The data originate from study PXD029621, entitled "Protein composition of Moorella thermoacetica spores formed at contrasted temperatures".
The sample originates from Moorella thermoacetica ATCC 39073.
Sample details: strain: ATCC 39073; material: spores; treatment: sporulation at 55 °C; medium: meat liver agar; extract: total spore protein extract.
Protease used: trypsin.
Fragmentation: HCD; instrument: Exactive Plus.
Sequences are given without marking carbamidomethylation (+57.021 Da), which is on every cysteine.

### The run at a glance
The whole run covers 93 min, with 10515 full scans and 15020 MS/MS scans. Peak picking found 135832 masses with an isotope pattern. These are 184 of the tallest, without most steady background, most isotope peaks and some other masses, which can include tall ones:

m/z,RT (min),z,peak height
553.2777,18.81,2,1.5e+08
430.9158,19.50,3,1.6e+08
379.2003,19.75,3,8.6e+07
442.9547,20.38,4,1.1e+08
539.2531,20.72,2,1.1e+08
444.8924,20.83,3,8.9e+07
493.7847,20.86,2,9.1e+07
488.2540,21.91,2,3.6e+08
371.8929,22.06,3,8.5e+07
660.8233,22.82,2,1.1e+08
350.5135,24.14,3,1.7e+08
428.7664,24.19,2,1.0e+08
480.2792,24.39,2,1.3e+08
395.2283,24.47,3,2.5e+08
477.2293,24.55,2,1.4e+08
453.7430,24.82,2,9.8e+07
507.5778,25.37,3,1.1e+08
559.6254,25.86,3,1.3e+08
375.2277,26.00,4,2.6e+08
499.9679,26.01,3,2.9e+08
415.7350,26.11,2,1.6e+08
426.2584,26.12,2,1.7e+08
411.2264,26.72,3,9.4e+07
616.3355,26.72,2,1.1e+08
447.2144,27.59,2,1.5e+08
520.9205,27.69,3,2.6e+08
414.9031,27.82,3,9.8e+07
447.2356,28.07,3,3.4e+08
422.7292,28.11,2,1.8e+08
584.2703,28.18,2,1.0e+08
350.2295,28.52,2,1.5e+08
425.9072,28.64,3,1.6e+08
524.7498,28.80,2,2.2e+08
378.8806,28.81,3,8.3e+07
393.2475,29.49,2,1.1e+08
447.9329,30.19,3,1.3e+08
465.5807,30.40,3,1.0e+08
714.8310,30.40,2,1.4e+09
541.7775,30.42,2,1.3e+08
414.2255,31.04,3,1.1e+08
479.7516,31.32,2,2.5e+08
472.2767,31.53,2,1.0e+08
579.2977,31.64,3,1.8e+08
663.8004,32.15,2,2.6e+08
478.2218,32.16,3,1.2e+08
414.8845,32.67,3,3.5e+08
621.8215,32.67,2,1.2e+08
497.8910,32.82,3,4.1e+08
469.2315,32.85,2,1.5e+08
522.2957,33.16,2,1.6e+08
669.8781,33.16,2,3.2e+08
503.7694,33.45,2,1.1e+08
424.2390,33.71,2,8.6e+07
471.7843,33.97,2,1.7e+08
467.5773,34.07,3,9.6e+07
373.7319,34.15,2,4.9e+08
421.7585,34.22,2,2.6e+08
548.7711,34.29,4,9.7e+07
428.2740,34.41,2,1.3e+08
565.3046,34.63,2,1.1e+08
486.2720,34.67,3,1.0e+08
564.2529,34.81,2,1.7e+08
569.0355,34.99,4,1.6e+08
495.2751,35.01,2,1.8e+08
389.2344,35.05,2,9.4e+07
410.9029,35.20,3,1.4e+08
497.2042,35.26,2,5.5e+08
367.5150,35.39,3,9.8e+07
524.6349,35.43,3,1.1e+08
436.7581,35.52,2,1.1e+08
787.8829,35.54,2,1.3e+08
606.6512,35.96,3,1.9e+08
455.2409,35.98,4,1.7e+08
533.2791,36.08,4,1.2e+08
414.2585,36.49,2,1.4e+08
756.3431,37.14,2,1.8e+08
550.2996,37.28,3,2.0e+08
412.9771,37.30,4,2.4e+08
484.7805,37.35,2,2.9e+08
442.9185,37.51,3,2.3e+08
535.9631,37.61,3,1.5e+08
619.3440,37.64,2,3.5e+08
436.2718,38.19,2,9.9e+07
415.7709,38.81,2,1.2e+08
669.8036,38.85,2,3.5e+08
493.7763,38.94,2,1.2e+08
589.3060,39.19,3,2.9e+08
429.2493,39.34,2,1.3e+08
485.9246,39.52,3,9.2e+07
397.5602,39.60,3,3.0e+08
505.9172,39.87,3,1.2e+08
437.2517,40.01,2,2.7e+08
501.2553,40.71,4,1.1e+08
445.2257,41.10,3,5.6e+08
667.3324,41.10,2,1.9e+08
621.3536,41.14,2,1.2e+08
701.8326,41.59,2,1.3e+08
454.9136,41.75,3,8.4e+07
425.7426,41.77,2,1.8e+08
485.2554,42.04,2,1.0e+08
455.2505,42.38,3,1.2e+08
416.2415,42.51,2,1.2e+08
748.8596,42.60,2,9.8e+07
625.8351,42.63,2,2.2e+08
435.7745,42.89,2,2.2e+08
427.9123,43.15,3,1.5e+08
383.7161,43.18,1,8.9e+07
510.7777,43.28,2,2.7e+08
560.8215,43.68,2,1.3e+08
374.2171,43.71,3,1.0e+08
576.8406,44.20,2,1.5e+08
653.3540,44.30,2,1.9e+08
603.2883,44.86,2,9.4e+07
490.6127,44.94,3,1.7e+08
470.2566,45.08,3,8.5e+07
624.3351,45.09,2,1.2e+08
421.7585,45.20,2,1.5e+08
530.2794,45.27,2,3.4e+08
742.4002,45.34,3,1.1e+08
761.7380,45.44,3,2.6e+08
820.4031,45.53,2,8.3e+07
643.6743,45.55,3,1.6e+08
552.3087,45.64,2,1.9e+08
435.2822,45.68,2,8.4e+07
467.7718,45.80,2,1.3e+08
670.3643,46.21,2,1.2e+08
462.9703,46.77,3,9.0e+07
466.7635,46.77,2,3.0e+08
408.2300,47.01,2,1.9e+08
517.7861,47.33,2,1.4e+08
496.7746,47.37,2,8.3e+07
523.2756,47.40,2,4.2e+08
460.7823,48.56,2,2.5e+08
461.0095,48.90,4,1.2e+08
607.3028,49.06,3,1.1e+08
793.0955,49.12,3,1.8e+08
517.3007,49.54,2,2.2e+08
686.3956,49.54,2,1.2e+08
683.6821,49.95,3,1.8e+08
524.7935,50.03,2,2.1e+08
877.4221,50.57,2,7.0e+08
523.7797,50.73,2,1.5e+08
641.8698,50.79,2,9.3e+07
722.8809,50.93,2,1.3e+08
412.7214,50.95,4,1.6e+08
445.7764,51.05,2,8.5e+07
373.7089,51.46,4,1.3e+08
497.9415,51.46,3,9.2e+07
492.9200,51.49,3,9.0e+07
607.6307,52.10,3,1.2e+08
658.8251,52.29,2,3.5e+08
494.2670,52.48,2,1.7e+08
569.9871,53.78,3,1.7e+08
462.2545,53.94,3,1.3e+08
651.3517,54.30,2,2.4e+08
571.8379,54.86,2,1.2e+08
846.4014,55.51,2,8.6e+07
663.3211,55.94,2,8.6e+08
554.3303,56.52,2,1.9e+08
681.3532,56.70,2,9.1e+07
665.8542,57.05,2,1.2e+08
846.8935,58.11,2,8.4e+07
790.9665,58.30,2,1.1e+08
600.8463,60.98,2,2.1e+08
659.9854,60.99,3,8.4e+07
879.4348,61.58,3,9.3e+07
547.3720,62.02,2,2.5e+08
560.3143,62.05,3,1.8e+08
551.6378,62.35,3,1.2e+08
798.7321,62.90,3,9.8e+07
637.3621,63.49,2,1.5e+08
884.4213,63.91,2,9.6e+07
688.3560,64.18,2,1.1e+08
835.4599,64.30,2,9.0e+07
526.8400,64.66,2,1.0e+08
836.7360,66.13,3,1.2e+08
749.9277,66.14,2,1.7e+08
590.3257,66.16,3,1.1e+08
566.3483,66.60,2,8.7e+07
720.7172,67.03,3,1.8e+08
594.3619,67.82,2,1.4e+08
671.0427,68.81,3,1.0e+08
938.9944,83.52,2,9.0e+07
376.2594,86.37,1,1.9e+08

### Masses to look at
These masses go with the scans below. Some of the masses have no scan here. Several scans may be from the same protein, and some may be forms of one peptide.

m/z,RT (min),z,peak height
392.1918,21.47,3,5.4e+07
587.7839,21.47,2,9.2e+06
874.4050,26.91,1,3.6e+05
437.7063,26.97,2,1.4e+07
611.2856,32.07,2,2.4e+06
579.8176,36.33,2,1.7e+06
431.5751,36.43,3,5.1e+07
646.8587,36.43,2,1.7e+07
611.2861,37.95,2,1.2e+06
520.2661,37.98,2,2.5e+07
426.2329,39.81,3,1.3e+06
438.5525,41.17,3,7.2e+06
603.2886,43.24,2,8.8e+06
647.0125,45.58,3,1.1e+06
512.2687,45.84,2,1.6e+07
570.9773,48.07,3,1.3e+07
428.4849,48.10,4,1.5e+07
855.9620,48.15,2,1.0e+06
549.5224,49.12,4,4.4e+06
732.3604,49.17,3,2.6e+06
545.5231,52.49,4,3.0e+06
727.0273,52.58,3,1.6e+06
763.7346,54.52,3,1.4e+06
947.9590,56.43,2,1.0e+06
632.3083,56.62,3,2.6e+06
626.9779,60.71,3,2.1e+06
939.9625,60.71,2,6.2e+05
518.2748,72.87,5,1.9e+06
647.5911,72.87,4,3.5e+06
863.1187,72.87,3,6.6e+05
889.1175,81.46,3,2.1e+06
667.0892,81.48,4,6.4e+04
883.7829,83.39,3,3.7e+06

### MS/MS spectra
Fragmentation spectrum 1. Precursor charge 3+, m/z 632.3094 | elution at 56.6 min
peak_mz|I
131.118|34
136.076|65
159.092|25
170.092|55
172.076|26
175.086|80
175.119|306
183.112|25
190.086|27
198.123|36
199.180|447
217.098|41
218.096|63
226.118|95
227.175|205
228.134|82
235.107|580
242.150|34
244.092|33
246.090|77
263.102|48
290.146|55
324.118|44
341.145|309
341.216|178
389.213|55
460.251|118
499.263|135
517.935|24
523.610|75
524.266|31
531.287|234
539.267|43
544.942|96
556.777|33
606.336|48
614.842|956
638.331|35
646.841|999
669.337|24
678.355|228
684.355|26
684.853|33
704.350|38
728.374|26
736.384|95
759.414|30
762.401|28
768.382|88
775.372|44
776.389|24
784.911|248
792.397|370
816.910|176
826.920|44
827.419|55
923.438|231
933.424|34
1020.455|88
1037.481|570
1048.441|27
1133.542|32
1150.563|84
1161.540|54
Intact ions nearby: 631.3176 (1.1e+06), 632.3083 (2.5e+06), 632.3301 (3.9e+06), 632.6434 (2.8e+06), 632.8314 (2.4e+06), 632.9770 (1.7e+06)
Matched peaks:
  175.119 y1
  669.337 y5
  646.841 y10^2
  704.350 y11^2
  768.382 y12^2
  816.910 y13^2
  544.942 y13^3
  263.102 b2
  614.842 y10-CH4SO^2
  638.331 y10-NH3^2
  736.384 y12-CH4SO^2
  784.911 y13-CH4SO^2
  235.107 a2
  341.145 internal-PQD
  136.076 immonium Y
Top hit: DFPQDPREQLYM[Oxidation]AIR
Confidence in the match: probable
Protein: Pyruvate, phosphate dikinase (Moth_0607, Q2RKV2)
Likely co-fragmented peptide: ILNMNFAAVDR/2 at m/z 632.33, with b2 227.175, y2 290.146, b3 341.216, y3 389.213, y4 460.251, y5 531.287, y6 678.355, y7 792.397, y8 923.438, y9 1037.481, y10 1150.563

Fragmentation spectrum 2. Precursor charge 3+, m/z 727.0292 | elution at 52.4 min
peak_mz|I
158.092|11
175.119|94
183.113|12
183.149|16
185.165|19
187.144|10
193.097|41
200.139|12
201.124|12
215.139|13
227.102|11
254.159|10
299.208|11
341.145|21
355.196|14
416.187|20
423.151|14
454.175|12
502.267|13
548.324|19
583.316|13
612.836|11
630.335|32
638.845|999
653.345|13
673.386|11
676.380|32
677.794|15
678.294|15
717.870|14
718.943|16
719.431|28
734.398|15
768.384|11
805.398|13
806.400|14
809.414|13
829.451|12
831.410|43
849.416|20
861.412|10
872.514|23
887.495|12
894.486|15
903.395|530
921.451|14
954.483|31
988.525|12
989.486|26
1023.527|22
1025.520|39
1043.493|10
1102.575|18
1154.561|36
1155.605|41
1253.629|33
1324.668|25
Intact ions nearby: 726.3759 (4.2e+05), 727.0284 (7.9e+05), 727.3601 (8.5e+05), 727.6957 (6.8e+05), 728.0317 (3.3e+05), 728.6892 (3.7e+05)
Matched peaks:
  175.119 y1
  653.345 y5
  894.486 y7
  1023.527 y8
  638.845 y10^2
  416.187 b4
  903.395 b8
  158.092 y1-NH3
  630.335 y10-NH3^2
  254.159 internal-PR
  341.145 internal-PQD
Top hit: SGRDFPQDPREQLYMAIR
Confidence in the match: probable
Protein: Pyruvate, phosphate dikinase (Moth_0607, Q2RKV2)

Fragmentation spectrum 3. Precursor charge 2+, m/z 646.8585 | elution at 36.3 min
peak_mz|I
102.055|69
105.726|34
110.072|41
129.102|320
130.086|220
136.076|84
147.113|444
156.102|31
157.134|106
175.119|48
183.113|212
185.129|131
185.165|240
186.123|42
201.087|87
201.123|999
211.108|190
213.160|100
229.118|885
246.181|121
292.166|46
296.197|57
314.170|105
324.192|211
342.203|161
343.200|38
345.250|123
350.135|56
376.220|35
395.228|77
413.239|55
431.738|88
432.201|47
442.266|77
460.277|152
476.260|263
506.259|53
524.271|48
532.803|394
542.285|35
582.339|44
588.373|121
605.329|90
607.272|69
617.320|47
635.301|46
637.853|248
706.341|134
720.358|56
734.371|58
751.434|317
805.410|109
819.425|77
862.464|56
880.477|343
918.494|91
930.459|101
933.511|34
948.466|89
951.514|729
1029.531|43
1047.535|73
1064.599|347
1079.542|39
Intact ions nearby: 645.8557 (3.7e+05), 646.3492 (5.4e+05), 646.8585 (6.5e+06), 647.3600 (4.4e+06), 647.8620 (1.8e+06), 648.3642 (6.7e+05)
Matched peaks:
  147.113 y1
  246.181 y2
  345.250 y3
  460.277 y4
  588.373 y5
  751.434 y6
  376.220 y6^2
  880.477 y7
  951.514 y8
  476.260 y8^2
  1064.599 y9
  532.803 y9^2
  582.339 y10^2
  229.118 b2
  342.203 b3
  413.239 b4
  542.285 b5
  948.466 b8
  1047.535 b9
  524.271 b9^2
  129.102 y1-H2O
  130.086 y1-NH3
  442.266 y4-H2O
  862.464 y7-H2O
  431.738 y7-H2O^2
  933.511 y8-H2O
  211.108 b2-H2O
  324.192 b3-H2O
  395.228 b4-H2O
  930.459 b8-H2O
  1029.531 b9-H2O
  102.055 a1
  201.123 a2
  637.853 precursor-H2O^2
  157.134 internal-IA-CO
  185.129 internal-IA
  185.165 internal-VI-CO
  201.087 internal-AE
  213.160 internal-VI
  292.166 internal-YK
  314.170 internal-IAE
  343.200 internal-KDV
  506.259 internal-YKDV
  136.076 immonium Y
Top hit: EVIAEYKDVVK
Confidence in the match: confident
Protein: Pyruvate, phosphate dikinase (Moth_0607, Q2RKV2)

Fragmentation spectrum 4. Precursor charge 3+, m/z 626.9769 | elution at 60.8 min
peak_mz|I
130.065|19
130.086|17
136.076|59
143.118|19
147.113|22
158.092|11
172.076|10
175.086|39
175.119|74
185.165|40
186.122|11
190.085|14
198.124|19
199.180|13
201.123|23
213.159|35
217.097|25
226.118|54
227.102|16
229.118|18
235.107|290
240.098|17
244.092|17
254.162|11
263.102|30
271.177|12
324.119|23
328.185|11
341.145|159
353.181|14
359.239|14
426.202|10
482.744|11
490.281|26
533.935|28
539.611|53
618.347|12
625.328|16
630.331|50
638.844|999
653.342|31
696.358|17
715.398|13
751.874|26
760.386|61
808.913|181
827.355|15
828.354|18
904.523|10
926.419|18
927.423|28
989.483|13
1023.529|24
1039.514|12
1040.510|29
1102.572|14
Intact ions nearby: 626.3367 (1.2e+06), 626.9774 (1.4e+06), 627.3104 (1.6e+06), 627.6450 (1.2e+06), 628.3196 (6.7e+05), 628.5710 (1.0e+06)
Relative to scan 1, the neutral mass is about 16.00 Da lighter. The peaks in common include that scan's b2 and y1. Moved by the same mass, divided by the ion's charge: that scan's y5 to 653.342, y10^2 to 638.844, y11^2 to 696.358, y12^2 to 760.386, y13^2 to 808.913.
Matched peaks:
  175.119 y1
  359.239 y3
  490.281 y4
  653.342 y5
  1023.529 y8
  638.844 y10^2
  696.358 y11^2
  760.386 y12^2
  808.913 y13^2
  539.611 y13^3
  263.102 b2
  158.092 y1-NH3
  271.177 y2-NH3
  630.331 y10-NH3^2
  751.874 y12-NH3^2
  235.107 a2
  198.124 internal-PQ-CO
  226.118 internal-PQ
  244.092 internal-QD
  254.162 internal-PR
  341.145 internal-PQD
  136.076 immonium Y
Top hit: DFPQDPREQLYMAIR
Confidence in the match: confident
Protein: Pyruvate, phosphate dikinase (Moth_0607, Q2RKV2)

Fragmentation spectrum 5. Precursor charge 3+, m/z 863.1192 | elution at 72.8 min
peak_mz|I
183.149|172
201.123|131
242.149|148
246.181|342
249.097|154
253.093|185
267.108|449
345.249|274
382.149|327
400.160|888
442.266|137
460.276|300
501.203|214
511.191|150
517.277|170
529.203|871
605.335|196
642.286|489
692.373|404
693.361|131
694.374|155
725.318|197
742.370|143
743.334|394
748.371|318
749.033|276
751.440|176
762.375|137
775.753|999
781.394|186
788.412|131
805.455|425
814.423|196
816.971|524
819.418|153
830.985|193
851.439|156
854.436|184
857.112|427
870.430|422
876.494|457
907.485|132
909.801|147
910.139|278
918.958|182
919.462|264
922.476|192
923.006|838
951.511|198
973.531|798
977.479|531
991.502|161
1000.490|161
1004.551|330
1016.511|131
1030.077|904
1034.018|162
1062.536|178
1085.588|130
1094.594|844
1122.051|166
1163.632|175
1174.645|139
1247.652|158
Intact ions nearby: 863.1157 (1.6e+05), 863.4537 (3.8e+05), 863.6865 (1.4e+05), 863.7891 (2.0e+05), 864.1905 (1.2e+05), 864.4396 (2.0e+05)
Relative to scan 3, this peptide measures about 1294.63 Da heavier. The peaks in common include scan 3's y2, y3, y4, y6 and y8.
Matched peaks:
  246.181 y2
  345.249 y3
  460.276 y4
  751.440 y6
  951.511 y8
  816.971 y14^2
  923.006 y16^2
  973.531 y17^2
  1030.077 y18^2
  1094.594 y19^2
  775.753 y20^3
  400.160 b3
  529.203 b4
  642.286 b5
  743.334 b6
  762.375 b13^2
  854.436 b15^2
  918.958 b16^2
  1000.490 b17^2
  1122.051 b19^2
  442.266 y4-H2O
  1085.588 y19-H2O^2
  382.149 b3-H2O
  511.191 b4-H2O
  725.318 b6-H2O
  857.112 precursor-H2O^3
  249.097 internal-HE-H2O
  253.093 internal-DH
  267.108 internal-HE
  919.462 b16^2 iso1
Top hit: FDHELTPDALREVIAEYKDVVK
Confidence in the match: confident
Protein: Pyruvate, phosphate dikinase (Moth_0607, Q2RKV2)

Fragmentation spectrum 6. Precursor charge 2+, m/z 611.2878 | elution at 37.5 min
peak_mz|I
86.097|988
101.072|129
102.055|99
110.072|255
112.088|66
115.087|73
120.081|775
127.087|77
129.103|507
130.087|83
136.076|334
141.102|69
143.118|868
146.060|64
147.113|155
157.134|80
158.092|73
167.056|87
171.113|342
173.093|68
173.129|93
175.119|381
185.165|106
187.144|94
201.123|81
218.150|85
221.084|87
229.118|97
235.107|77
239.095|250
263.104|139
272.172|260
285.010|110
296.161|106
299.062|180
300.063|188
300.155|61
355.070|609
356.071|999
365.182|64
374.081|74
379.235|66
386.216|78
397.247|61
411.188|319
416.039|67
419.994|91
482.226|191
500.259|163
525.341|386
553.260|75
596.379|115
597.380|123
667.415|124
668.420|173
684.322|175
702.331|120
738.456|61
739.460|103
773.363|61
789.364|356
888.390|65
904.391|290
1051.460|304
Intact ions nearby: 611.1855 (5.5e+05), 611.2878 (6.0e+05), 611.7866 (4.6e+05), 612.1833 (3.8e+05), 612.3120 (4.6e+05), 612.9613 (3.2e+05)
Matched peaks:
  175.119 y1
  272.172 y2
  386.216 y3
  500.259 y4
  702.331 y5
  789.364 y6
  904.391 y7
  1051.460 y8
  171.113 b2
  158.092 y1-NH3
  143.118 a2
  112.088 immonium R-NH3
  120.081 immonium F
Top hit: AVFDSW[Oxidation]NNPR
Confidence in the match: probable
Protein: Pyruvate, phosphate dikinase (Moth_0607, Q2RKV2)

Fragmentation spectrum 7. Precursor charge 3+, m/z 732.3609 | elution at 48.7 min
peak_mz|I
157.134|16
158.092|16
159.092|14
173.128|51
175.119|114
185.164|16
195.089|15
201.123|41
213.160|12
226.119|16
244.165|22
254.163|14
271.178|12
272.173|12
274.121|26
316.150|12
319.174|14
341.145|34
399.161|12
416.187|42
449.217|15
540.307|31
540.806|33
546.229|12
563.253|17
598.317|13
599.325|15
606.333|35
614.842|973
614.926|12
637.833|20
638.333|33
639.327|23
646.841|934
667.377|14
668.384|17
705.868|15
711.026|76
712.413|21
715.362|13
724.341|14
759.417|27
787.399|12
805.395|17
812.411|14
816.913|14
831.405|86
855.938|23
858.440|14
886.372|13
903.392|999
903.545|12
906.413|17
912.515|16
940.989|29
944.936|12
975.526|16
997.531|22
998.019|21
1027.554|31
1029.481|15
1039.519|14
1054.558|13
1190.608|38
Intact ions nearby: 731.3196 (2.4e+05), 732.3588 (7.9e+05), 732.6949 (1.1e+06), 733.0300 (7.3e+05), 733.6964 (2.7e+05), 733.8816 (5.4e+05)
Compared with scan 2, the neutral mass is about 16.00 Da heavier. Recurring here: scan 2's b4, b8 and y1. Shifted by that mass, divided by the ion's charge: that scan's y8 to 1039.519, y10^2 to 646.841.
Matched peaks:
  175.119 y1
  1039.519 y8
  598.317 y9^2
  646.841 y10^2
  816.913 y13^2
  416.187 b4
  563.253 b5
  903.392 b8
  158.092 y1-NH3
  271.178 y2-NH3
  975.526 y8-CH4SO
  614.842 y10-CH4SO^2
  637.833 y10-H2O^2
  638.333 y10-NH3^2
  399.161 b4-NH3
  546.229 b5-NH3
  886.372 b8-NH3
  711.026 precursor-CH4SO^3
  226.119 internal-PQ
  341.145 internal-PQD
Top hit: SGRDFPQDPREQLYM[Oxidation]AIR
Confidence in the match: probable
Protein: Pyruvate, phosphate dikinase (Moth_0607, Q2RKV2)

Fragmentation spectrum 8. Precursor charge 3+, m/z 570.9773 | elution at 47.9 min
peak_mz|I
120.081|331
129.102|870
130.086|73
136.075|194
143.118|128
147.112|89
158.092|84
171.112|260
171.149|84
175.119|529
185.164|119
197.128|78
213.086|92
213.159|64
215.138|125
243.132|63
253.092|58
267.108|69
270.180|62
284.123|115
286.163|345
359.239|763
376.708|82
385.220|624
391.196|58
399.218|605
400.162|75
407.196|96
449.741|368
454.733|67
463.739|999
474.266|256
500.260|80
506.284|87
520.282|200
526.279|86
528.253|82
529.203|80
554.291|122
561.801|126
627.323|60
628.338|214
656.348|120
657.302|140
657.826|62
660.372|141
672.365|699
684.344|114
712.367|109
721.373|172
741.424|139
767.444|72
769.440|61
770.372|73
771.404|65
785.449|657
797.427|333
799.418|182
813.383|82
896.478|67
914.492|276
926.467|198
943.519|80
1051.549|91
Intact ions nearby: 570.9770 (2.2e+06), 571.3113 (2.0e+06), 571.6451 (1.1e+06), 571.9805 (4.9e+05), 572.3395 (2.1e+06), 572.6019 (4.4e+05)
Matched peaks:
  175.119 y1
  359.239 y3
  474.266 y4
  286.163 y5^2
  672.365 y6
  785.449 y7
  914.492 y8
  1051.549 y9
  526.279 y9^2
  721.373 y12^2
  799.418 y14^2
  171.112 b2
  270.180 b3
  660.372 b6
  797.427 b7
  399.218 b7^2
  926.467 b8
  463.739 b8^2
  520.282 b9^2
  712.367 b13^2
  158.092 y1-NH3
  554.291 y5-NH3
  767.444 y7-H2O
  896.478 y8-H2O
  454.733 b8-H2O^2
  561.801 b10-H2O^2
  143.118 a2
  197.128 internal-LT-H2O
  213.086 internal-PD
  215.138 internal-LT
  243.132 internal-EL
  253.092 internal-DH
  267.108 internal-HE
  284.123 internal-PDA
  391.196 internal-KFD
  400.162 internal-FDH
  528.253 internal-KFDH
  529.203 internal-FDHE
  120.081 immonium F
Top hit: LGVKFDHELTPDALR
Confidence in the match: confident
Protein: Pyruvate, phosphate dikinase (Moth_0607, Q2RKV2)

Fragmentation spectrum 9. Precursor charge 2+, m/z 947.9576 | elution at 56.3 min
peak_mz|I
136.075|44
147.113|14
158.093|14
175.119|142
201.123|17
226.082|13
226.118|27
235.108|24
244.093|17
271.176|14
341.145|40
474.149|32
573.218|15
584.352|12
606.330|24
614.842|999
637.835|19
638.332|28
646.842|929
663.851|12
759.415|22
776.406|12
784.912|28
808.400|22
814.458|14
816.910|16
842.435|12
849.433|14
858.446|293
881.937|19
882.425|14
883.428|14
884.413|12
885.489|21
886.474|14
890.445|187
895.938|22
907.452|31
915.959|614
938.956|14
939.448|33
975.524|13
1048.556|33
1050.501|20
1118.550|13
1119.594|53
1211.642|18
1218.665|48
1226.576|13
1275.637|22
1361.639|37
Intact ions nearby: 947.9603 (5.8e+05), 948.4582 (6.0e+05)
The same neutral mass as scan 1, in a different charge state and at about the same time. Shared peaks include scan 1's y1, y10^2 and y13^2.
Matched peaks:
  175.119 y1
  646.842 y10^2
  816.910 y13^2
  890.445 y14^2
  1226.576 b10
  158.093 y1-NH3
  271.176 y2-NH3
  975.524 y8-CH4SO
  614.842 y10-CH4SO^2
  637.835 y10-H2O^2
  638.332 y10-NH3^2
  784.912 y13-CH4SO^2
  808.400 y13-NH3^2
  858.446 y14-CH4SO^2
  881.937 y14-NH3^2
  235.108 a2
  915.959 precursor-CH4SO^2
  938.956 precursor-H2O^2
  939.448 precursor-NH3^2
  341.145 internal-PQD
  136.075 immonium Y
Top hit: DFPQDPREQLYM[Oxidation]AIR
Confidence in the match: probable
Protein: Pyruvate, phosphate dikinase (Moth_0607, Q2RKV2)

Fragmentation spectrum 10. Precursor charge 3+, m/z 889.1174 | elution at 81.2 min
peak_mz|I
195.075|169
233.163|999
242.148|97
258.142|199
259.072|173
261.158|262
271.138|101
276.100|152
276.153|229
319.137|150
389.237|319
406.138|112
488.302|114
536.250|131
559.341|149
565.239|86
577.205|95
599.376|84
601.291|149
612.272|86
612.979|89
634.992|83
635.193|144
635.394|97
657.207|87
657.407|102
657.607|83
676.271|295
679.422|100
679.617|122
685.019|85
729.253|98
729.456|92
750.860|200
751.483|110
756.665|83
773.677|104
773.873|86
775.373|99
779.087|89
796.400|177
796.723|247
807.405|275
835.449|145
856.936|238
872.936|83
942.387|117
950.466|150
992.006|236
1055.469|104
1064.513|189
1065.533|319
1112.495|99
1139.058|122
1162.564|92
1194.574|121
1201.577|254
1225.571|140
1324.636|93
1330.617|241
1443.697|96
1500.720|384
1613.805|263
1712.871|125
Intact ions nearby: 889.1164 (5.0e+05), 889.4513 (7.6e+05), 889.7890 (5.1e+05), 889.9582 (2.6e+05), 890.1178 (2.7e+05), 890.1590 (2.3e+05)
Matched peaks:
  276.153 y2
  389.237 y3
  488.302 y4
  559.341 y5
  835.449 y7
  1064.513 y9
  1201.577 y10
  601.291 y10^2
  1330.617 y11
  1443.697 y12
  1500.720 y13
  750.860 y13^2
  1613.805 y14
  807.405 y14^2
  1712.871 y15
  856.936 y15^2
  992.006 y18^2
  1065.533 y19^2
  261.158 b2
  536.250 b4
  258.142 y2-H2O
  1194.574 y21-NH3^2
  233.163 a2
  242.148 internal-IQ
  271.138 internal-GNV
  276.100 internal-QM[Oxidation]
  319.137 internal-FGN
Top hit: FIQM[Oxidation]FGNVVLGIEHNDFEAVLEK
Confidence in the match: confident
Protein: Pyruvate, phosphate dikinase (Moth_0607, Q2RKV2)

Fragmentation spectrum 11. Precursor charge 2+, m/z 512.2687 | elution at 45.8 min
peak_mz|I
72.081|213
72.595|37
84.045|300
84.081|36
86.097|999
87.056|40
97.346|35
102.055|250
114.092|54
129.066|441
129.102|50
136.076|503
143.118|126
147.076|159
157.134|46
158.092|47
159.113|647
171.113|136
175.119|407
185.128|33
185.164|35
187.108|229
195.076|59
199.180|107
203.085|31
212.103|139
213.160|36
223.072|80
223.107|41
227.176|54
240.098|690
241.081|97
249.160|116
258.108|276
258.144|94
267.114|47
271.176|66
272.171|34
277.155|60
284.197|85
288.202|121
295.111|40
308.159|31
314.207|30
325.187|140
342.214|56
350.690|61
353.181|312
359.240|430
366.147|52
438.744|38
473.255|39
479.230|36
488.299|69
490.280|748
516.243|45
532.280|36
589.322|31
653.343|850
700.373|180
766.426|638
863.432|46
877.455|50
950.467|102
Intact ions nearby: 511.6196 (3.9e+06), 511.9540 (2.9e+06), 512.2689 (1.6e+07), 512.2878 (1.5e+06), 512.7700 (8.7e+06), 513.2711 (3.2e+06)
Against scan 4, the neutral mass is about 855.39 Da lighter. Recurring here: scan 4's y1, y3, y4 and y5.
Matched peaks:
  175.119 y1
  288.202 y2
  359.240 y3
  490.280 y4
  653.343 y5
  766.426 y6
  258.108 b2
  158.092 y1-NH3
  271.176 y2-NH3
  342.214 y3-NH3
  473.255 y4-NH3
  877.455 y7-NH3
  240.098 b2-H2O
  241.081 b2-NH3
  353.181 b3-H2O
  516.243 b4-H2O
  102.055 a1
  157.134 internal-AI-CO
  185.128 internal-AI
  203.085 internal-MA
  249.160 internal-LY-CO
  267.114 internal-YM-CO
  277.155 internal-LY
  295.111 internal-YM
  366.147 internal-YMA
  479.230 internal-LYMA
  84.045 immonium E-H2O
  86.097 immonium L/I
  136.076 immonium Y
Top hit: EQLYMAIR
Confidence in the match: confident
Protein: Pyruvate, phosphate dikinase (Moth_0607, Q2RKV2)
Likely co-fragmented peptide: SVAVLLSYPDKNAR/3 at m/z 511.62, with b2 187.108, b3 258.144, y6 700.373, y7 863.432, y8 950.467

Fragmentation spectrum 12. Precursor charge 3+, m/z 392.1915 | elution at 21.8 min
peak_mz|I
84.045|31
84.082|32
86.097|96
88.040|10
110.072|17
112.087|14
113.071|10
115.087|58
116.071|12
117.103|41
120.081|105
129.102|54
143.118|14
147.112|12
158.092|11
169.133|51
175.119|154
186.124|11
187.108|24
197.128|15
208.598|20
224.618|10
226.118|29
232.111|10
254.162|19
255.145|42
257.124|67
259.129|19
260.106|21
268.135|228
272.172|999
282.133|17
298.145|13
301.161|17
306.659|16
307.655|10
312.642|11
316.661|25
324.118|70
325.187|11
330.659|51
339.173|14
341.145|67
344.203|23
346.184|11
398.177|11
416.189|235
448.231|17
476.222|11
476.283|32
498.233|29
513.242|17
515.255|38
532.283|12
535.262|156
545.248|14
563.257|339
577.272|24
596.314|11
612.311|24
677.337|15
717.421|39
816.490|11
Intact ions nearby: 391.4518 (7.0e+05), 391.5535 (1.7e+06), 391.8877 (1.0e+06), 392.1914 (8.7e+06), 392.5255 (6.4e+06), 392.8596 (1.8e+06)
Relative to scan 7, this peptide measures about 1020.51 Da lighter. Recurring here: that scan's b4, b5 and y1. Shifted by that mass, divided by the ion's charge: scan 7's y13^2 to 306.659 (y5^2 here).
Matched peaks:
  175.119 y1
  272.172 y2
  515.255 y4
  612.311 y5
  306.659 y5^2
  301.161 b3
  416.189 b4
  208.598 b4^2
  563.257 b5
  282.133 b5^2
  330.659 b6^2
  158.092 y1-NH3
  254.162 y2-H2O
  255.145 y2-NH3
  498.233 y4-NH3
  298.145 y5-NH3^2
  535.262 y9-H2O^2
  398.177 b4-H2O
  545.248 b5-H2O
  226.118 internal-PQ
  341.145 internal-PQD
  476.222 internal-GRDF
  84.045 immonium Q-NH3
  88.040 immonium D
  112.087 immonium R-NH3
  120.081 immonium F
Top hit: SGRDFPQDPR
Confidence in the match: confident
Protein: Pyruvate, phosphate dikinase (Moth_0607, Q2RKV2)

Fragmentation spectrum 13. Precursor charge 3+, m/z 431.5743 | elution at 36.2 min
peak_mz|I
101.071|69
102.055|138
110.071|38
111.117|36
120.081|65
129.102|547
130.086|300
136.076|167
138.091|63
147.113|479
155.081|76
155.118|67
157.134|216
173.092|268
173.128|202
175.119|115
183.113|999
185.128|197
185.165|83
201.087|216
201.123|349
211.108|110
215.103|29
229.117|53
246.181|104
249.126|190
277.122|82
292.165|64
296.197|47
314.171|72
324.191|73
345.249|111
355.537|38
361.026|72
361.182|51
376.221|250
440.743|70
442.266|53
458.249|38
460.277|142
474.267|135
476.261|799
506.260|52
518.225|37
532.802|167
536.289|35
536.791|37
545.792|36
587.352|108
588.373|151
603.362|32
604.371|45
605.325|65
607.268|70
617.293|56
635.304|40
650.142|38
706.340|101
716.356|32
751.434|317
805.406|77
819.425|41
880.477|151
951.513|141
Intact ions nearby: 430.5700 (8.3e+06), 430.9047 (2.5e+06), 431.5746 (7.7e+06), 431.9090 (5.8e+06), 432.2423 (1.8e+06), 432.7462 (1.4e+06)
Same neutral mass as scan 3, at another charge and at about the same time. The peaks in common include scan 3's y4, y5, y6, y6^2, y7, y8, y8^2 and y9^2.
Matched peaks:
  147.113 y1
  246.181 y2
  345.249 y3
  173.128 y3^2
  460.277 y4
  588.373 y5
  751.434 y6
  376.221 y6^2
  880.477 y7
  440.743 y7^2
  951.513 y8
  476.261 y8^2
  532.802 y9^2
  355.537 y9^3
  229.117 b2
  129.102 y1-H2O
  130.086 y1-NH3
  442.266 y4-H2O
  211.108 b2-H2O
  324.191 b3-H2O
  102.055 a1
  201.123 a2
  157.134 internal-IA-CO
  173.092 internal-AE-CO
  185.128 internal-IA
  201.087 internal-AE
  215.103 internal-DV
  292.165 internal-YK
  314.171 internal-IAE
  506.260 internal-YKDV
  136.076 immonium Y
Top hit: EVIAEYKDVVK
Confidence in the match: confident
Protein: Pyruvate, phosphate dikinase (Moth_0607, Q2RKV2)

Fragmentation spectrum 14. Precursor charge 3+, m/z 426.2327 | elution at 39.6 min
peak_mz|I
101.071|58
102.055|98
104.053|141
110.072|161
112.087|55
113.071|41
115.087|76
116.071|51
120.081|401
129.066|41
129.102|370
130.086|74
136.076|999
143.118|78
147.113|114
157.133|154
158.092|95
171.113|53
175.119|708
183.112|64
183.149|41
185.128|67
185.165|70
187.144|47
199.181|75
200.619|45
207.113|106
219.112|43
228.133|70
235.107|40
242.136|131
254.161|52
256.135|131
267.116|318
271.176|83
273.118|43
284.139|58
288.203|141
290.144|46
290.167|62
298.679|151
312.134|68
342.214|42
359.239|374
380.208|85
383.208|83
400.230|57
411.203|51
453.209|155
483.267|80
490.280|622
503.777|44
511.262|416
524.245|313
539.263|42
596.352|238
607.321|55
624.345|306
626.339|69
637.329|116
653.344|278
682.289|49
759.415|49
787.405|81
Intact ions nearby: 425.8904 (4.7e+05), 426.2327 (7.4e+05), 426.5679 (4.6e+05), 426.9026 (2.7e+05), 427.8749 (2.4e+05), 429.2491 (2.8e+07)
Relative to scan 11, this peptide measures about 253.15 Da heavier. Shared peaks include that scan's y1, y2, y3, y4 and y5. Moved by the same mass: that scan's b2 to 511.262 (b4 here).
Matched peaks:
  175.119 y1
  288.203 y2
  359.239 y3
  490.280 y4
  653.344 y5
  254.161 b2
  511.262 b4
  256.135 b4^2
  624.345 b5
  787.405 b6
  158.092 y1-NH3
  271.176 y2-NH3
  342.214 y3-NH3
  607.321 b5-NH3
  483.267 a4
  596.352 a5
  759.415 a6
  157.133 internal-AI-CO
  185.128 internal-AI
  101.071 immonium Q
  102.055 immonium E
  104.053 immonium M
  112.087 immonium R-NH3
  136.076 immonium Y
Top hit: PREQLYMAIR
Confidence in the match: confident
Protein: Pyruvate, phosphate dikinase (Moth_0607, Q2RKV2)

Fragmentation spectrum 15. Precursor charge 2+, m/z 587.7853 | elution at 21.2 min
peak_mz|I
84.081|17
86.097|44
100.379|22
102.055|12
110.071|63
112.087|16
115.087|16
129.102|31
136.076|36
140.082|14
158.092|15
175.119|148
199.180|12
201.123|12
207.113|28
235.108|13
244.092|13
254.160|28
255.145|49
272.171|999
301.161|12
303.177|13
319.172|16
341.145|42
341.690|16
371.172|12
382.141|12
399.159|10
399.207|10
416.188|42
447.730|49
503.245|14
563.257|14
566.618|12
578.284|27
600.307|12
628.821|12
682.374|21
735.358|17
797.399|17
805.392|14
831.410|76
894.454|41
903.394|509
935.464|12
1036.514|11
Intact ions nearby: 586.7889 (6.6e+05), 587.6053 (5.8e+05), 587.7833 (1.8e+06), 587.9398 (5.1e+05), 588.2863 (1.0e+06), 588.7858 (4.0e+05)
The same neutral mass as scan 12, at another charge. Shared peaks include that scan's b3, b4, b5, y1 and y2.
Matched peaks:
  175.119 y1
  272.171 y2
  301.161 b3
  416.188 b4
  563.257 b5
  903.394 b8
  158.092 y1-NH3
  254.160 y2-H2O
  255.145 y2-NH3
  399.159 b4-NH3
  244.092 internal-QD
  341.145 internal-PQD
  112.087 immonium R-NH3
Top hit: SGRDFPQDPR
Confidence in the match: confident
Protein: Pyruvate, phosphate dikinase (Moth_0607, Q2RKV2)

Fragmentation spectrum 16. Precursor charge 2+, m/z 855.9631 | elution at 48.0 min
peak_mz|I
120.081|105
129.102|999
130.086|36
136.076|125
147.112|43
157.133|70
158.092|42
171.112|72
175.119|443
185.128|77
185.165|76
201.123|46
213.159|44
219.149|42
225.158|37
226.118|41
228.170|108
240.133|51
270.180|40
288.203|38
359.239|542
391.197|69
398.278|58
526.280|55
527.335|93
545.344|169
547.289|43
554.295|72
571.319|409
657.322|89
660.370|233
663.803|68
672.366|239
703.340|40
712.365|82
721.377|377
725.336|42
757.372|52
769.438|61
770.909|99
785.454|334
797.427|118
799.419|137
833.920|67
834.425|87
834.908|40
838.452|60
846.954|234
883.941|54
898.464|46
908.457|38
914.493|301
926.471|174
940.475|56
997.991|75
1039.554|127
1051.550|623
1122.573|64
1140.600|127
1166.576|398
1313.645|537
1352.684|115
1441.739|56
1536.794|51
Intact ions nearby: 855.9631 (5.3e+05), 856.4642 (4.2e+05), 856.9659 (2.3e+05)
The same neutral mass as scan 8, in a different charge state and at about the same time. Shared peaks include that scan's y3, y6, y7, y8, y9, y9^2, y12^2 and y14^2.
Matched peaks:
  175.119 y1
  288.203 y2
  359.239 y3
  571.319 y5
  672.366 y6
  785.454 y7
  914.493 y8
  1051.550 y9
  526.280 y9^2
  1166.576 y10
  1313.645 y11
  657.322 y11^2
  1441.739 y12
  721.377 y12^2
  770.909 y13^2
  799.419 y14^2
  171.112 b2
  270.180 b3
  398.278 b4
  545.344 b5
  660.370 b6
  797.427 b7
  926.471 b8
  1039.554 b9
  1140.600 b10
  1352.684 b12
  712.365 b13^2
  1536.794 b14
  158.092 y1-NH3
  554.295 y5-NH3
  527.335 b5-H2O
  908.457 b8-H2O
  769.438 a7
  846.954 precursor-H2O^2
  157.133 internal-AL-CO
  185.128 internal-AL
  228.170 internal-VK
  391.197 internal-KFD
  120.081 immonium F
Top hit: LGVKFDHELTPDALR
Confidence in the match: confident
Protein: Pyruvate, phosphate dikinase (Moth_0607, Q2RKV2)

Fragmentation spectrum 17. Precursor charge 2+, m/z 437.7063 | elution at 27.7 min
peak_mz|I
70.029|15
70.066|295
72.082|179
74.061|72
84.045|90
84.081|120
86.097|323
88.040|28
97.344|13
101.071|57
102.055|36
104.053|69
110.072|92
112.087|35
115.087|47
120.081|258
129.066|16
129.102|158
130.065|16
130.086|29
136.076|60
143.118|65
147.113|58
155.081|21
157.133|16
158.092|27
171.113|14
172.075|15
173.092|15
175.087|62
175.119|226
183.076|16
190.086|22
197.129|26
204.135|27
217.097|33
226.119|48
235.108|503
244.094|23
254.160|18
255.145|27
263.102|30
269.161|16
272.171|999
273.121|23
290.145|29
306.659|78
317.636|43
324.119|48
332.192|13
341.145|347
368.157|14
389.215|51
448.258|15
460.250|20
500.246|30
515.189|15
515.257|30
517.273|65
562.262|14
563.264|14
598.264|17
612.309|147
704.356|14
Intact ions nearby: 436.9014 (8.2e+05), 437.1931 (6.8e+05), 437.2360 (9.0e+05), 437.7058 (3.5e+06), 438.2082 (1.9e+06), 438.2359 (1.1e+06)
Relative to scan 12, this peptide measures about 300.15 Da lighter. Recurring here: that scan's y1, y2, y4, y5 and y5^2. Moved by the same mass: scan 12's b5 to 263.102 (b2 here).
Matched peaks:
  175.119 y1
  272.171 y2
  515.257 y4
  612.309 y5
  306.659 y5^2
  263.102 b2
  158.092 y1-NH3
  254.160 y2-H2O
  255.145 y2-NH3
  88.040 a1
  235.108 a2
  226.119 internal-PQ
  244.094 internal-QD
  341.145 internal-PQD
  70.066 immonium P
  84.045 immonium Q-NH3
  101.071 immonium Q
  112.087 immonium R-NH3
  120.081 immonium F
Top hit: DFPQDPR
Confidence in the match: probable
Protein: Pyruvate, phosphate dikinase (Moth_0607, Q2RKV2)

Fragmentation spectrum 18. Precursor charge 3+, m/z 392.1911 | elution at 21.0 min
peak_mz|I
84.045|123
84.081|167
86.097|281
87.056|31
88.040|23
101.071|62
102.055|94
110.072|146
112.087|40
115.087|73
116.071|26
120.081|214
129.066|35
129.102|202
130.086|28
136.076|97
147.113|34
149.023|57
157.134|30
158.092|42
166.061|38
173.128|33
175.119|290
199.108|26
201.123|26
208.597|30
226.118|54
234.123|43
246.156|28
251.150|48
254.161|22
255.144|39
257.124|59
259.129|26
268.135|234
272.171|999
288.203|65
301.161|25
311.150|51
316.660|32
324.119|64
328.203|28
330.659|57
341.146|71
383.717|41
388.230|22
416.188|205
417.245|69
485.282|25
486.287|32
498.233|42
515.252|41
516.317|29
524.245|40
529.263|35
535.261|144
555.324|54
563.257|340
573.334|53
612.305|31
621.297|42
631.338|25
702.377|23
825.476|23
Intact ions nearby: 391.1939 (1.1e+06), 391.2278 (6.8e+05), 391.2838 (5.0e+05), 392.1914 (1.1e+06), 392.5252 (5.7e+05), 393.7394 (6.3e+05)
The same precursor as scan 12. Recurring here: scan 12's b4, b4^2, b5, b6^2, y1, y2, y4 and y5.
Matched peaks:
  175.119 y1
  272.171 y2
  515.252 y4
  612.305 y5
  301.161 b3
  416.188 b4
  208.597 b4^2
  563.257 b5
  330.659 b6^2
  158.092 y1-NH3
  254.161 y2-H2O
  255.144 y2-NH3
  498.233 y4-NH3
  535.261 y9-H2O^2
  226.118 internal-PQ
  341.146 internal-PQD
  84.045 immonium Q-NH3
  88.040 immonium D
  101.071 immonium Q
  112.087 immonium R-NH3
  120.081 immonium F
Top hit: SGRDFPQDPR
Confidence in the match: confident
Protein: Pyruvate, phosphate dikinase (Moth_0607, Q2RKV2)

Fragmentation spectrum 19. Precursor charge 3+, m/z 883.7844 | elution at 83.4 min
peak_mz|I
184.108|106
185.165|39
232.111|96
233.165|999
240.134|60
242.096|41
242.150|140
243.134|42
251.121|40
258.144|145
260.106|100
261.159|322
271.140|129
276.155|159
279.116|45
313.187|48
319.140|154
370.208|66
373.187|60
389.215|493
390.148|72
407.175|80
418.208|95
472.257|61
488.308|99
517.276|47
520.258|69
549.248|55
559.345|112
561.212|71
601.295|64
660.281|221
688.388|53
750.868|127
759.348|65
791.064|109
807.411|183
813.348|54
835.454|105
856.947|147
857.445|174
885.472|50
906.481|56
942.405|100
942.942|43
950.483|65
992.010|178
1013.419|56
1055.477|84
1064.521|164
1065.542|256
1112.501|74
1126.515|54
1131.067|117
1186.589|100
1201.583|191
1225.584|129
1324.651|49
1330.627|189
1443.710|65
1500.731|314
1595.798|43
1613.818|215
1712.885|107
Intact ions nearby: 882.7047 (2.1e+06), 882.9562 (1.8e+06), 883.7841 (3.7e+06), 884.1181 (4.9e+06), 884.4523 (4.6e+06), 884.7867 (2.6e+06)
Relative to scan 10, this peptide measures about 16.00 Da lighter. The peaks in common include scan 10's y13, y13^2, y14, y14^2, y15, y15^2, y18^2 and y19^2. Shifted by that mass: that scan's b4 to 520.258.
Matched peaks:
  276.155 y2
  488.308 y4
  559.345 y5
  688.388 y6
  835.454 y7
  950.483 y8
  1064.521 y9
  1201.583 y10
  601.295 y10^2
  1330.627 y11
  1443.710 y12
  1500.731 y13
  750.868 y13^2
  1613.818 y14
  807.411 y14^2
  1712.885 y15
  856.947 y15^2
  906.481 y16^2
  992.010 y18^2
  1065.542 y19^2
  261.159 b2
  389.215 b3
  520.258 b4
  258.144 y2-H2O
  1595.798 y14-H2O
  1186.589 y21-NH3^2
  233.165 a2
  232.111 internal-QM-CO
  242.150 internal-IQ
  243.134 internal-IE
  251.121 internal-MF-CO
  260.106 internal-QM
  271.140 internal-GNV
  279.116 internal-MF
  313.187 internal-NVV
  319.140 internal-FGN
  370.208 internal-GNVV
  373.187 internal-IQM
  407.175 internal-QMF
  418.208 internal-FGNV
  857.445 y15^2 iso1
Top hit: FIQMFGNVVLGIEHNDFEAVLEK
Confidence in the match: confident
Protein: Pyruvate, phosphate dikinase (Moth_0607, Q2RKV2)

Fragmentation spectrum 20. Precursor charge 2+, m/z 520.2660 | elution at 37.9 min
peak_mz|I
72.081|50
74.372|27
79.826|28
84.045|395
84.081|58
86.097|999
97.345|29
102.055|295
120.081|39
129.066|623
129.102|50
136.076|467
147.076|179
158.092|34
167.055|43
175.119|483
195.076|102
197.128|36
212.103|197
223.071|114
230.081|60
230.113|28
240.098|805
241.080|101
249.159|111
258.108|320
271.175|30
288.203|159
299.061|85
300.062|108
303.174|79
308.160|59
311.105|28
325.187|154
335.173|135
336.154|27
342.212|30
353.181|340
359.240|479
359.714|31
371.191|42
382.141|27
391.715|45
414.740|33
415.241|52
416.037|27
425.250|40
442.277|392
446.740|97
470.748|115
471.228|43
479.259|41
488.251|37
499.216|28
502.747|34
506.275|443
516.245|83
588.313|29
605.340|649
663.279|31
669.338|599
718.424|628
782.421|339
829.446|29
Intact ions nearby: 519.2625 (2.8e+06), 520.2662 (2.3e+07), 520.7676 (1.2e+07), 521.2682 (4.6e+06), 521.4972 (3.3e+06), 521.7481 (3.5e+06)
Relative to scan 11, the neutral mass is about 15.99 Da heavier. The peaks in common include scan 11's b2, y1, y2 and y3. Shifted by that mass: scan 11's y4 to 506.275, y5 to 669.338, y6 to 782.421.
Matched peaks:
  175.119 y1
  288.203 y2
  359.240 y3
  506.275 y4
  669.338 y5
  335.173 y5^2
  782.421 y6
  391.715 y6^2
  258.108 b2
  371.191 b3
  158.092 y1-NH3
  271.175 y2-NH3
  342.212 y3-NH3
  442.277 y4-CH4SO
  605.340 y5-CH4SO
  303.174 y5-CH4SO^2
  718.424 y6-CH4SO
  359.714 y6-CH4SO^2
  240.098 b2-H2O
  241.080 b2-NH3
  353.181 b3-H2O
  516.245 b4-H2O
  663.279 b5-H2O
  102.055 a1
  230.113 a2
  311.105 internal-YM[Oxidation]
  382.141 internal-YM[Oxidation]A
  84.045 immonium E-H2O
  86.097 immonium L/I
  136.076 immonium Y
Top hit: EQLYM[Oxidation]AIR
Confidence in the match: confident
Protein: Pyruvate, phosphate dikinase (Moth_0607, Q2RKV2)

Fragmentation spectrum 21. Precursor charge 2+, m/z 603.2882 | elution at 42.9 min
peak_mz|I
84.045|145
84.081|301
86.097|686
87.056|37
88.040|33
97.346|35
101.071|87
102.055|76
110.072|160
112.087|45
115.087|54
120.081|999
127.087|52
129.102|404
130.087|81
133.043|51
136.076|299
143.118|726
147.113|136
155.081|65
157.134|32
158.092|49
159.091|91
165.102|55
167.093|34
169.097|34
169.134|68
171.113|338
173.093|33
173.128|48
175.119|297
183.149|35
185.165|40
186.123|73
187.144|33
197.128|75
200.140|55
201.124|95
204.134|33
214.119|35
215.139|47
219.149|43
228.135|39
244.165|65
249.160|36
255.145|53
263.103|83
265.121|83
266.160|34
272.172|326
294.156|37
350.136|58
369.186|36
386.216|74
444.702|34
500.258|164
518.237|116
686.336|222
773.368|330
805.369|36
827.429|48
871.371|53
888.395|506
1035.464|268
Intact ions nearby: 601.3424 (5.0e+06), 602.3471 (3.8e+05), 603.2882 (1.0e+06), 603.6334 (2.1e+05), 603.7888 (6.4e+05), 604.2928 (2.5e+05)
Compared with scan 6, the neutral mass is about 16.00 Da lighter. Recurring here: scan 6's b2, y1, y2, y3 and y4. Shifted by that mass: that scan's y5 to 686.336, y6 to 773.368, y7 to 888.395, y8 to 1035.464.
Matched peaks:
  175.119 y1
  272.172 y2
  386.216 y3
  500.258 y4
  686.336 y5
  773.368 y6
  888.395 y7
  444.702 y7^2
  1035.464 y8
  518.237 y8^2
  171.113 b2
  158.092 y1-NH3
  255.145 y2-NH3
  369.186 y3-NH3
  871.371 y7-NH3
  143.118 a2
  263.103 internal-FD
  350.136 internal-FDS
  87.056 immonium N
  88.040 immonium D
  112.087 immonium R-NH3
  120.081 immonium F
  159.091 immonium W
Top hit: AVFDSWNNPR
Confidence in the match: confident
Protein: Pyruvate, phosphate dikinase (Moth_0607, Q2RKV2)

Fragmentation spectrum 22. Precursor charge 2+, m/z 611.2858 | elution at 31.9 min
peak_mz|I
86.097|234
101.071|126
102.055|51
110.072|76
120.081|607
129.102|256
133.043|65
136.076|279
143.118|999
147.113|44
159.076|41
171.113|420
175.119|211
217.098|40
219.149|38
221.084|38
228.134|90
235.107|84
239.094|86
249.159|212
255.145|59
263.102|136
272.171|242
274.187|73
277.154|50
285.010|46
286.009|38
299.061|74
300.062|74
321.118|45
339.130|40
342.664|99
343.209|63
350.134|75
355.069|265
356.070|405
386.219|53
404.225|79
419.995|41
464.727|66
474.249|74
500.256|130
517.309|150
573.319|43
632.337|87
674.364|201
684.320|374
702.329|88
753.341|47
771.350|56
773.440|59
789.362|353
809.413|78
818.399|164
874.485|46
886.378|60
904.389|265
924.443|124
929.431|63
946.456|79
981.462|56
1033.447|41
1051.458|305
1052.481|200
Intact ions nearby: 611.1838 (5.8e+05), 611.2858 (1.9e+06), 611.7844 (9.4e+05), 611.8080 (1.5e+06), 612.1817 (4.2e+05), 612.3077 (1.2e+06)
Same precursor as scan 6, but 6 min earlier. The peaks in common include that scan's b2, y1, y2, y4, y5, y6, y7 and y8.
Matched peaks:
  175.119 y1
  272.171 y2
  500.256 y4
  702.329 y5
  789.362 y6
  904.389 y7
  1051.458 y8
  171.113 b2
  255.145 y2-NH3
  771.350 y6-H2O
  886.378 y7-H2O
  1033.447 y8-H2O
  143.118 a2
  235.107 internal-FD-CO
  263.102 internal-FD
  350.134 internal-FDS
  120.081 immonium F
Top hit: AVFDSW[Oxidation]NNPR
Confidence in the match: probable
Protein: Pyruvate, phosphate dikinase (Moth_0607, Q2RKV2)

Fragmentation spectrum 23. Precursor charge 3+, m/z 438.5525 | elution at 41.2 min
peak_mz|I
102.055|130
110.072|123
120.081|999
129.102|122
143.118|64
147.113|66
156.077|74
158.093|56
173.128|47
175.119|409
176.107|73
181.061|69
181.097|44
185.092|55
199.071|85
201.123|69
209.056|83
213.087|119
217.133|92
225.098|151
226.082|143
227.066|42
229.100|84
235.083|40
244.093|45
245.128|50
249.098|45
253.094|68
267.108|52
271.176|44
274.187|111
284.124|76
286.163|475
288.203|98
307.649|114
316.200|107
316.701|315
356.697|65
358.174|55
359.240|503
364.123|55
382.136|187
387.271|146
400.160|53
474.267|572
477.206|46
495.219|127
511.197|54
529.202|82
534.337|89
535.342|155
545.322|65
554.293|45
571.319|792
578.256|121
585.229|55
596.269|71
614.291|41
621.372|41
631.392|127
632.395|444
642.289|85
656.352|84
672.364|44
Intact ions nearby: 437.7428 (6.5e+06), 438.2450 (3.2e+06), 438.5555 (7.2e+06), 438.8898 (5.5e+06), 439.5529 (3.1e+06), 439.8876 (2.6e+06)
Against scan 8, this peptide measures about 397.27 Da lighter. The peaks in common include that scan's y1, y3, y4, y5^2 and y6. Shifted by that mass: scan 8's b7 to 400.160 (b3 here), b8 to 529.202 (b4 here).
Matched peaks:
  175.119 y1
  288.203 y2
  359.240 y3
  474.267 y4
  571.319 y5
  286.163 y5^2
  672.364 y6
  400.160 b3
  529.202 b4
  642.289 b5
  158.093 y1-NH3
  271.176 y2-NH3
  554.293 y5-NH3
  511.197 b4-H2O
  614.291 a5
  185.092 internal-PD-CO
  213.087 internal-PD
  225.098 internal-DH-CO
  249.098 internal-HE-H2O
  253.094 internal-DH
  267.108 internal-HE
  284.124 internal-PDA
  364.123 internal-DHE-H2O
  382.136 internal-DHE
  495.219 internal-DHEL
  102.055 immonium E
  110.072 immonium H
  120.081 immonium F
Top hit: FDHELTPDALR
Confidence in the match: confident
Protein: Pyruvate, phosphate dikinase (Moth_0607, Q2RKV2)

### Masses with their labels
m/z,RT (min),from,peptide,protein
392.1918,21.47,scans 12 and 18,SGRDFPQDPR,"Pyruvate, phosphate dikinase (Q2RKV2)"
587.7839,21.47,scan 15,SGRDFPQDPR,"Pyruvate, phosphate dikinase (Q2RKV2)"
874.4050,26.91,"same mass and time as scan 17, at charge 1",DFPQDPR,"Pyruvate, phosphate dikinase (Q2RKV2)"
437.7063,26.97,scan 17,DFPQDPR,"Pyruvate, phosphate dikinase (Q2RKV2)"
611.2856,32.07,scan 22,AVFDSW[Oxidation]NNPR,"Pyruvate, phosphate dikinase (Q2RKV2)"
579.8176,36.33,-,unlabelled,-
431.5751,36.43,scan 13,EVIAEYKDVVK,"Pyruvate, phosphate dikinase (Q2RKV2)"
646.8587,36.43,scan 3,EVIAEYKDVVK,"Pyruvate, phosphate dikinase (Q2RKV2)"
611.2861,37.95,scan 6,AVFDSW[Oxidation]NNPR,"Pyruvate, phosphate dikinase (Q2RKV2)"
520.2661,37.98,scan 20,EQLYM[Oxidation]AIR,"Pyruvate, phosphate dikinase (Q2RKV2)"
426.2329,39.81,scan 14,PREQLYMAIR,"Pyruvate, phosphate dikinase (Q2RKV2)"
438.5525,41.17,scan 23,FDHELTPDALR,"Pyruvate, phosphate dikinase (Q2RKV2)"
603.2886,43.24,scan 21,AVFDSWNNPR,"Pyruvate, phosphate dikinase (Q2RKV2)"
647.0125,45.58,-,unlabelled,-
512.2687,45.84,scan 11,EQLYMAIR,"Pyruvate, phosphate dikinase (Q2RKV2)"
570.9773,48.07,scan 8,LGVKFDHELTPDALR,"Pyruvate, phosphate dikinase (Q2RKV2)"
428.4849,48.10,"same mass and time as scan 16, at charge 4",LGVKFDHELTPDALR,"Pyruvate, phosphate dikinase (Q2RKV2)"
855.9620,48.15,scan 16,LGVKFDHELTPDALR,"Pyruvate, phosphate dikinase (Q2RKV2)"
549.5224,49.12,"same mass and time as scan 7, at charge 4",SGRDFPQDPREQLYM[Oxidation]AIR,"Pyruvate, phosphate dikinase (Q2RKV2)"
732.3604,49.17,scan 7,SGRDFPQDPREQLYM[Oxidation]AIR,"Pyruvate, phosphate dikinase (Q2RKV2)"
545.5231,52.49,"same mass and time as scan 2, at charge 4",SGRDFPQDPREQLYMAIR,"Pyruvate, phosphate dikinase (Q2RKV2)"
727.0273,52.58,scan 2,SGRDFPQDPREQLYMAIR,"Pyruvate, phosphate dikinase (Q2RKV2)"
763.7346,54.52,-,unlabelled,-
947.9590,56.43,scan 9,DFPQDPREQLYM[Oxidation]AIR,"Pyruvate, phosphate dikinase (Q2RKV2)"
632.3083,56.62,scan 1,DFPQDPREQLYM[Oxidation]AIR,"Pyruvate, phosphate dikinase (Q2RKV2)"
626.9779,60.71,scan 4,DFPQDPREQLYMAIR,"Pyruvate, phosphate dikinase (Q2RKV2)"
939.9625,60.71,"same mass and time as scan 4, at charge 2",DFPQDPREQLYMAIR,"Pyruvate, phosphate dikinase (Q2RKV2)"
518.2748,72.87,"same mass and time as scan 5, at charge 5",FDHELTPDALREVIAEYKDVVK,"Pyruvate, phosphate dikinase (Q2RKV2)"
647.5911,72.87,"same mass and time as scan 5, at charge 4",FDHELTPDALREVIAEYKDVVK,"Pyruvate, phosphate dikinase (Q2RKV2)"
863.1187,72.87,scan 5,FDHELTPDALREVIAEYKDVVK,"Pyruvate, phosphate dikinase (Q2RKV2)"
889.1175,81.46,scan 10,FIQM[Oxidation]FGNVVLGIEHNDFEAVLEK,"Pyruvate, phosphate dikinase (Q2RKV2)"
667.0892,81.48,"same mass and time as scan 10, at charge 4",FIQM[Oxidation]FGNVVLGIEHNDFEAVLEK,"Pyruvate, phosphate dikinase (Q2RKV2)"
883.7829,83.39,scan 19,FIQMFGNVVLGIEHNDFEAVLEK,"Pyruvate, phosphate dikinase (Q2RKV2)"

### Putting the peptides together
- Scans 1, 2, 3, 4, 5, 6, 7, 8, 9, 10, 11, 12, 13, 14, 15, 16, 17, 18, 19, 20, 21, 22 and 23: 12 peptides of Pyruvate, phosphate dikinase (Moth_0607, Q2RKV2). These scans cover residues 138-160, 165-190 and 193-220 of its 884 residues.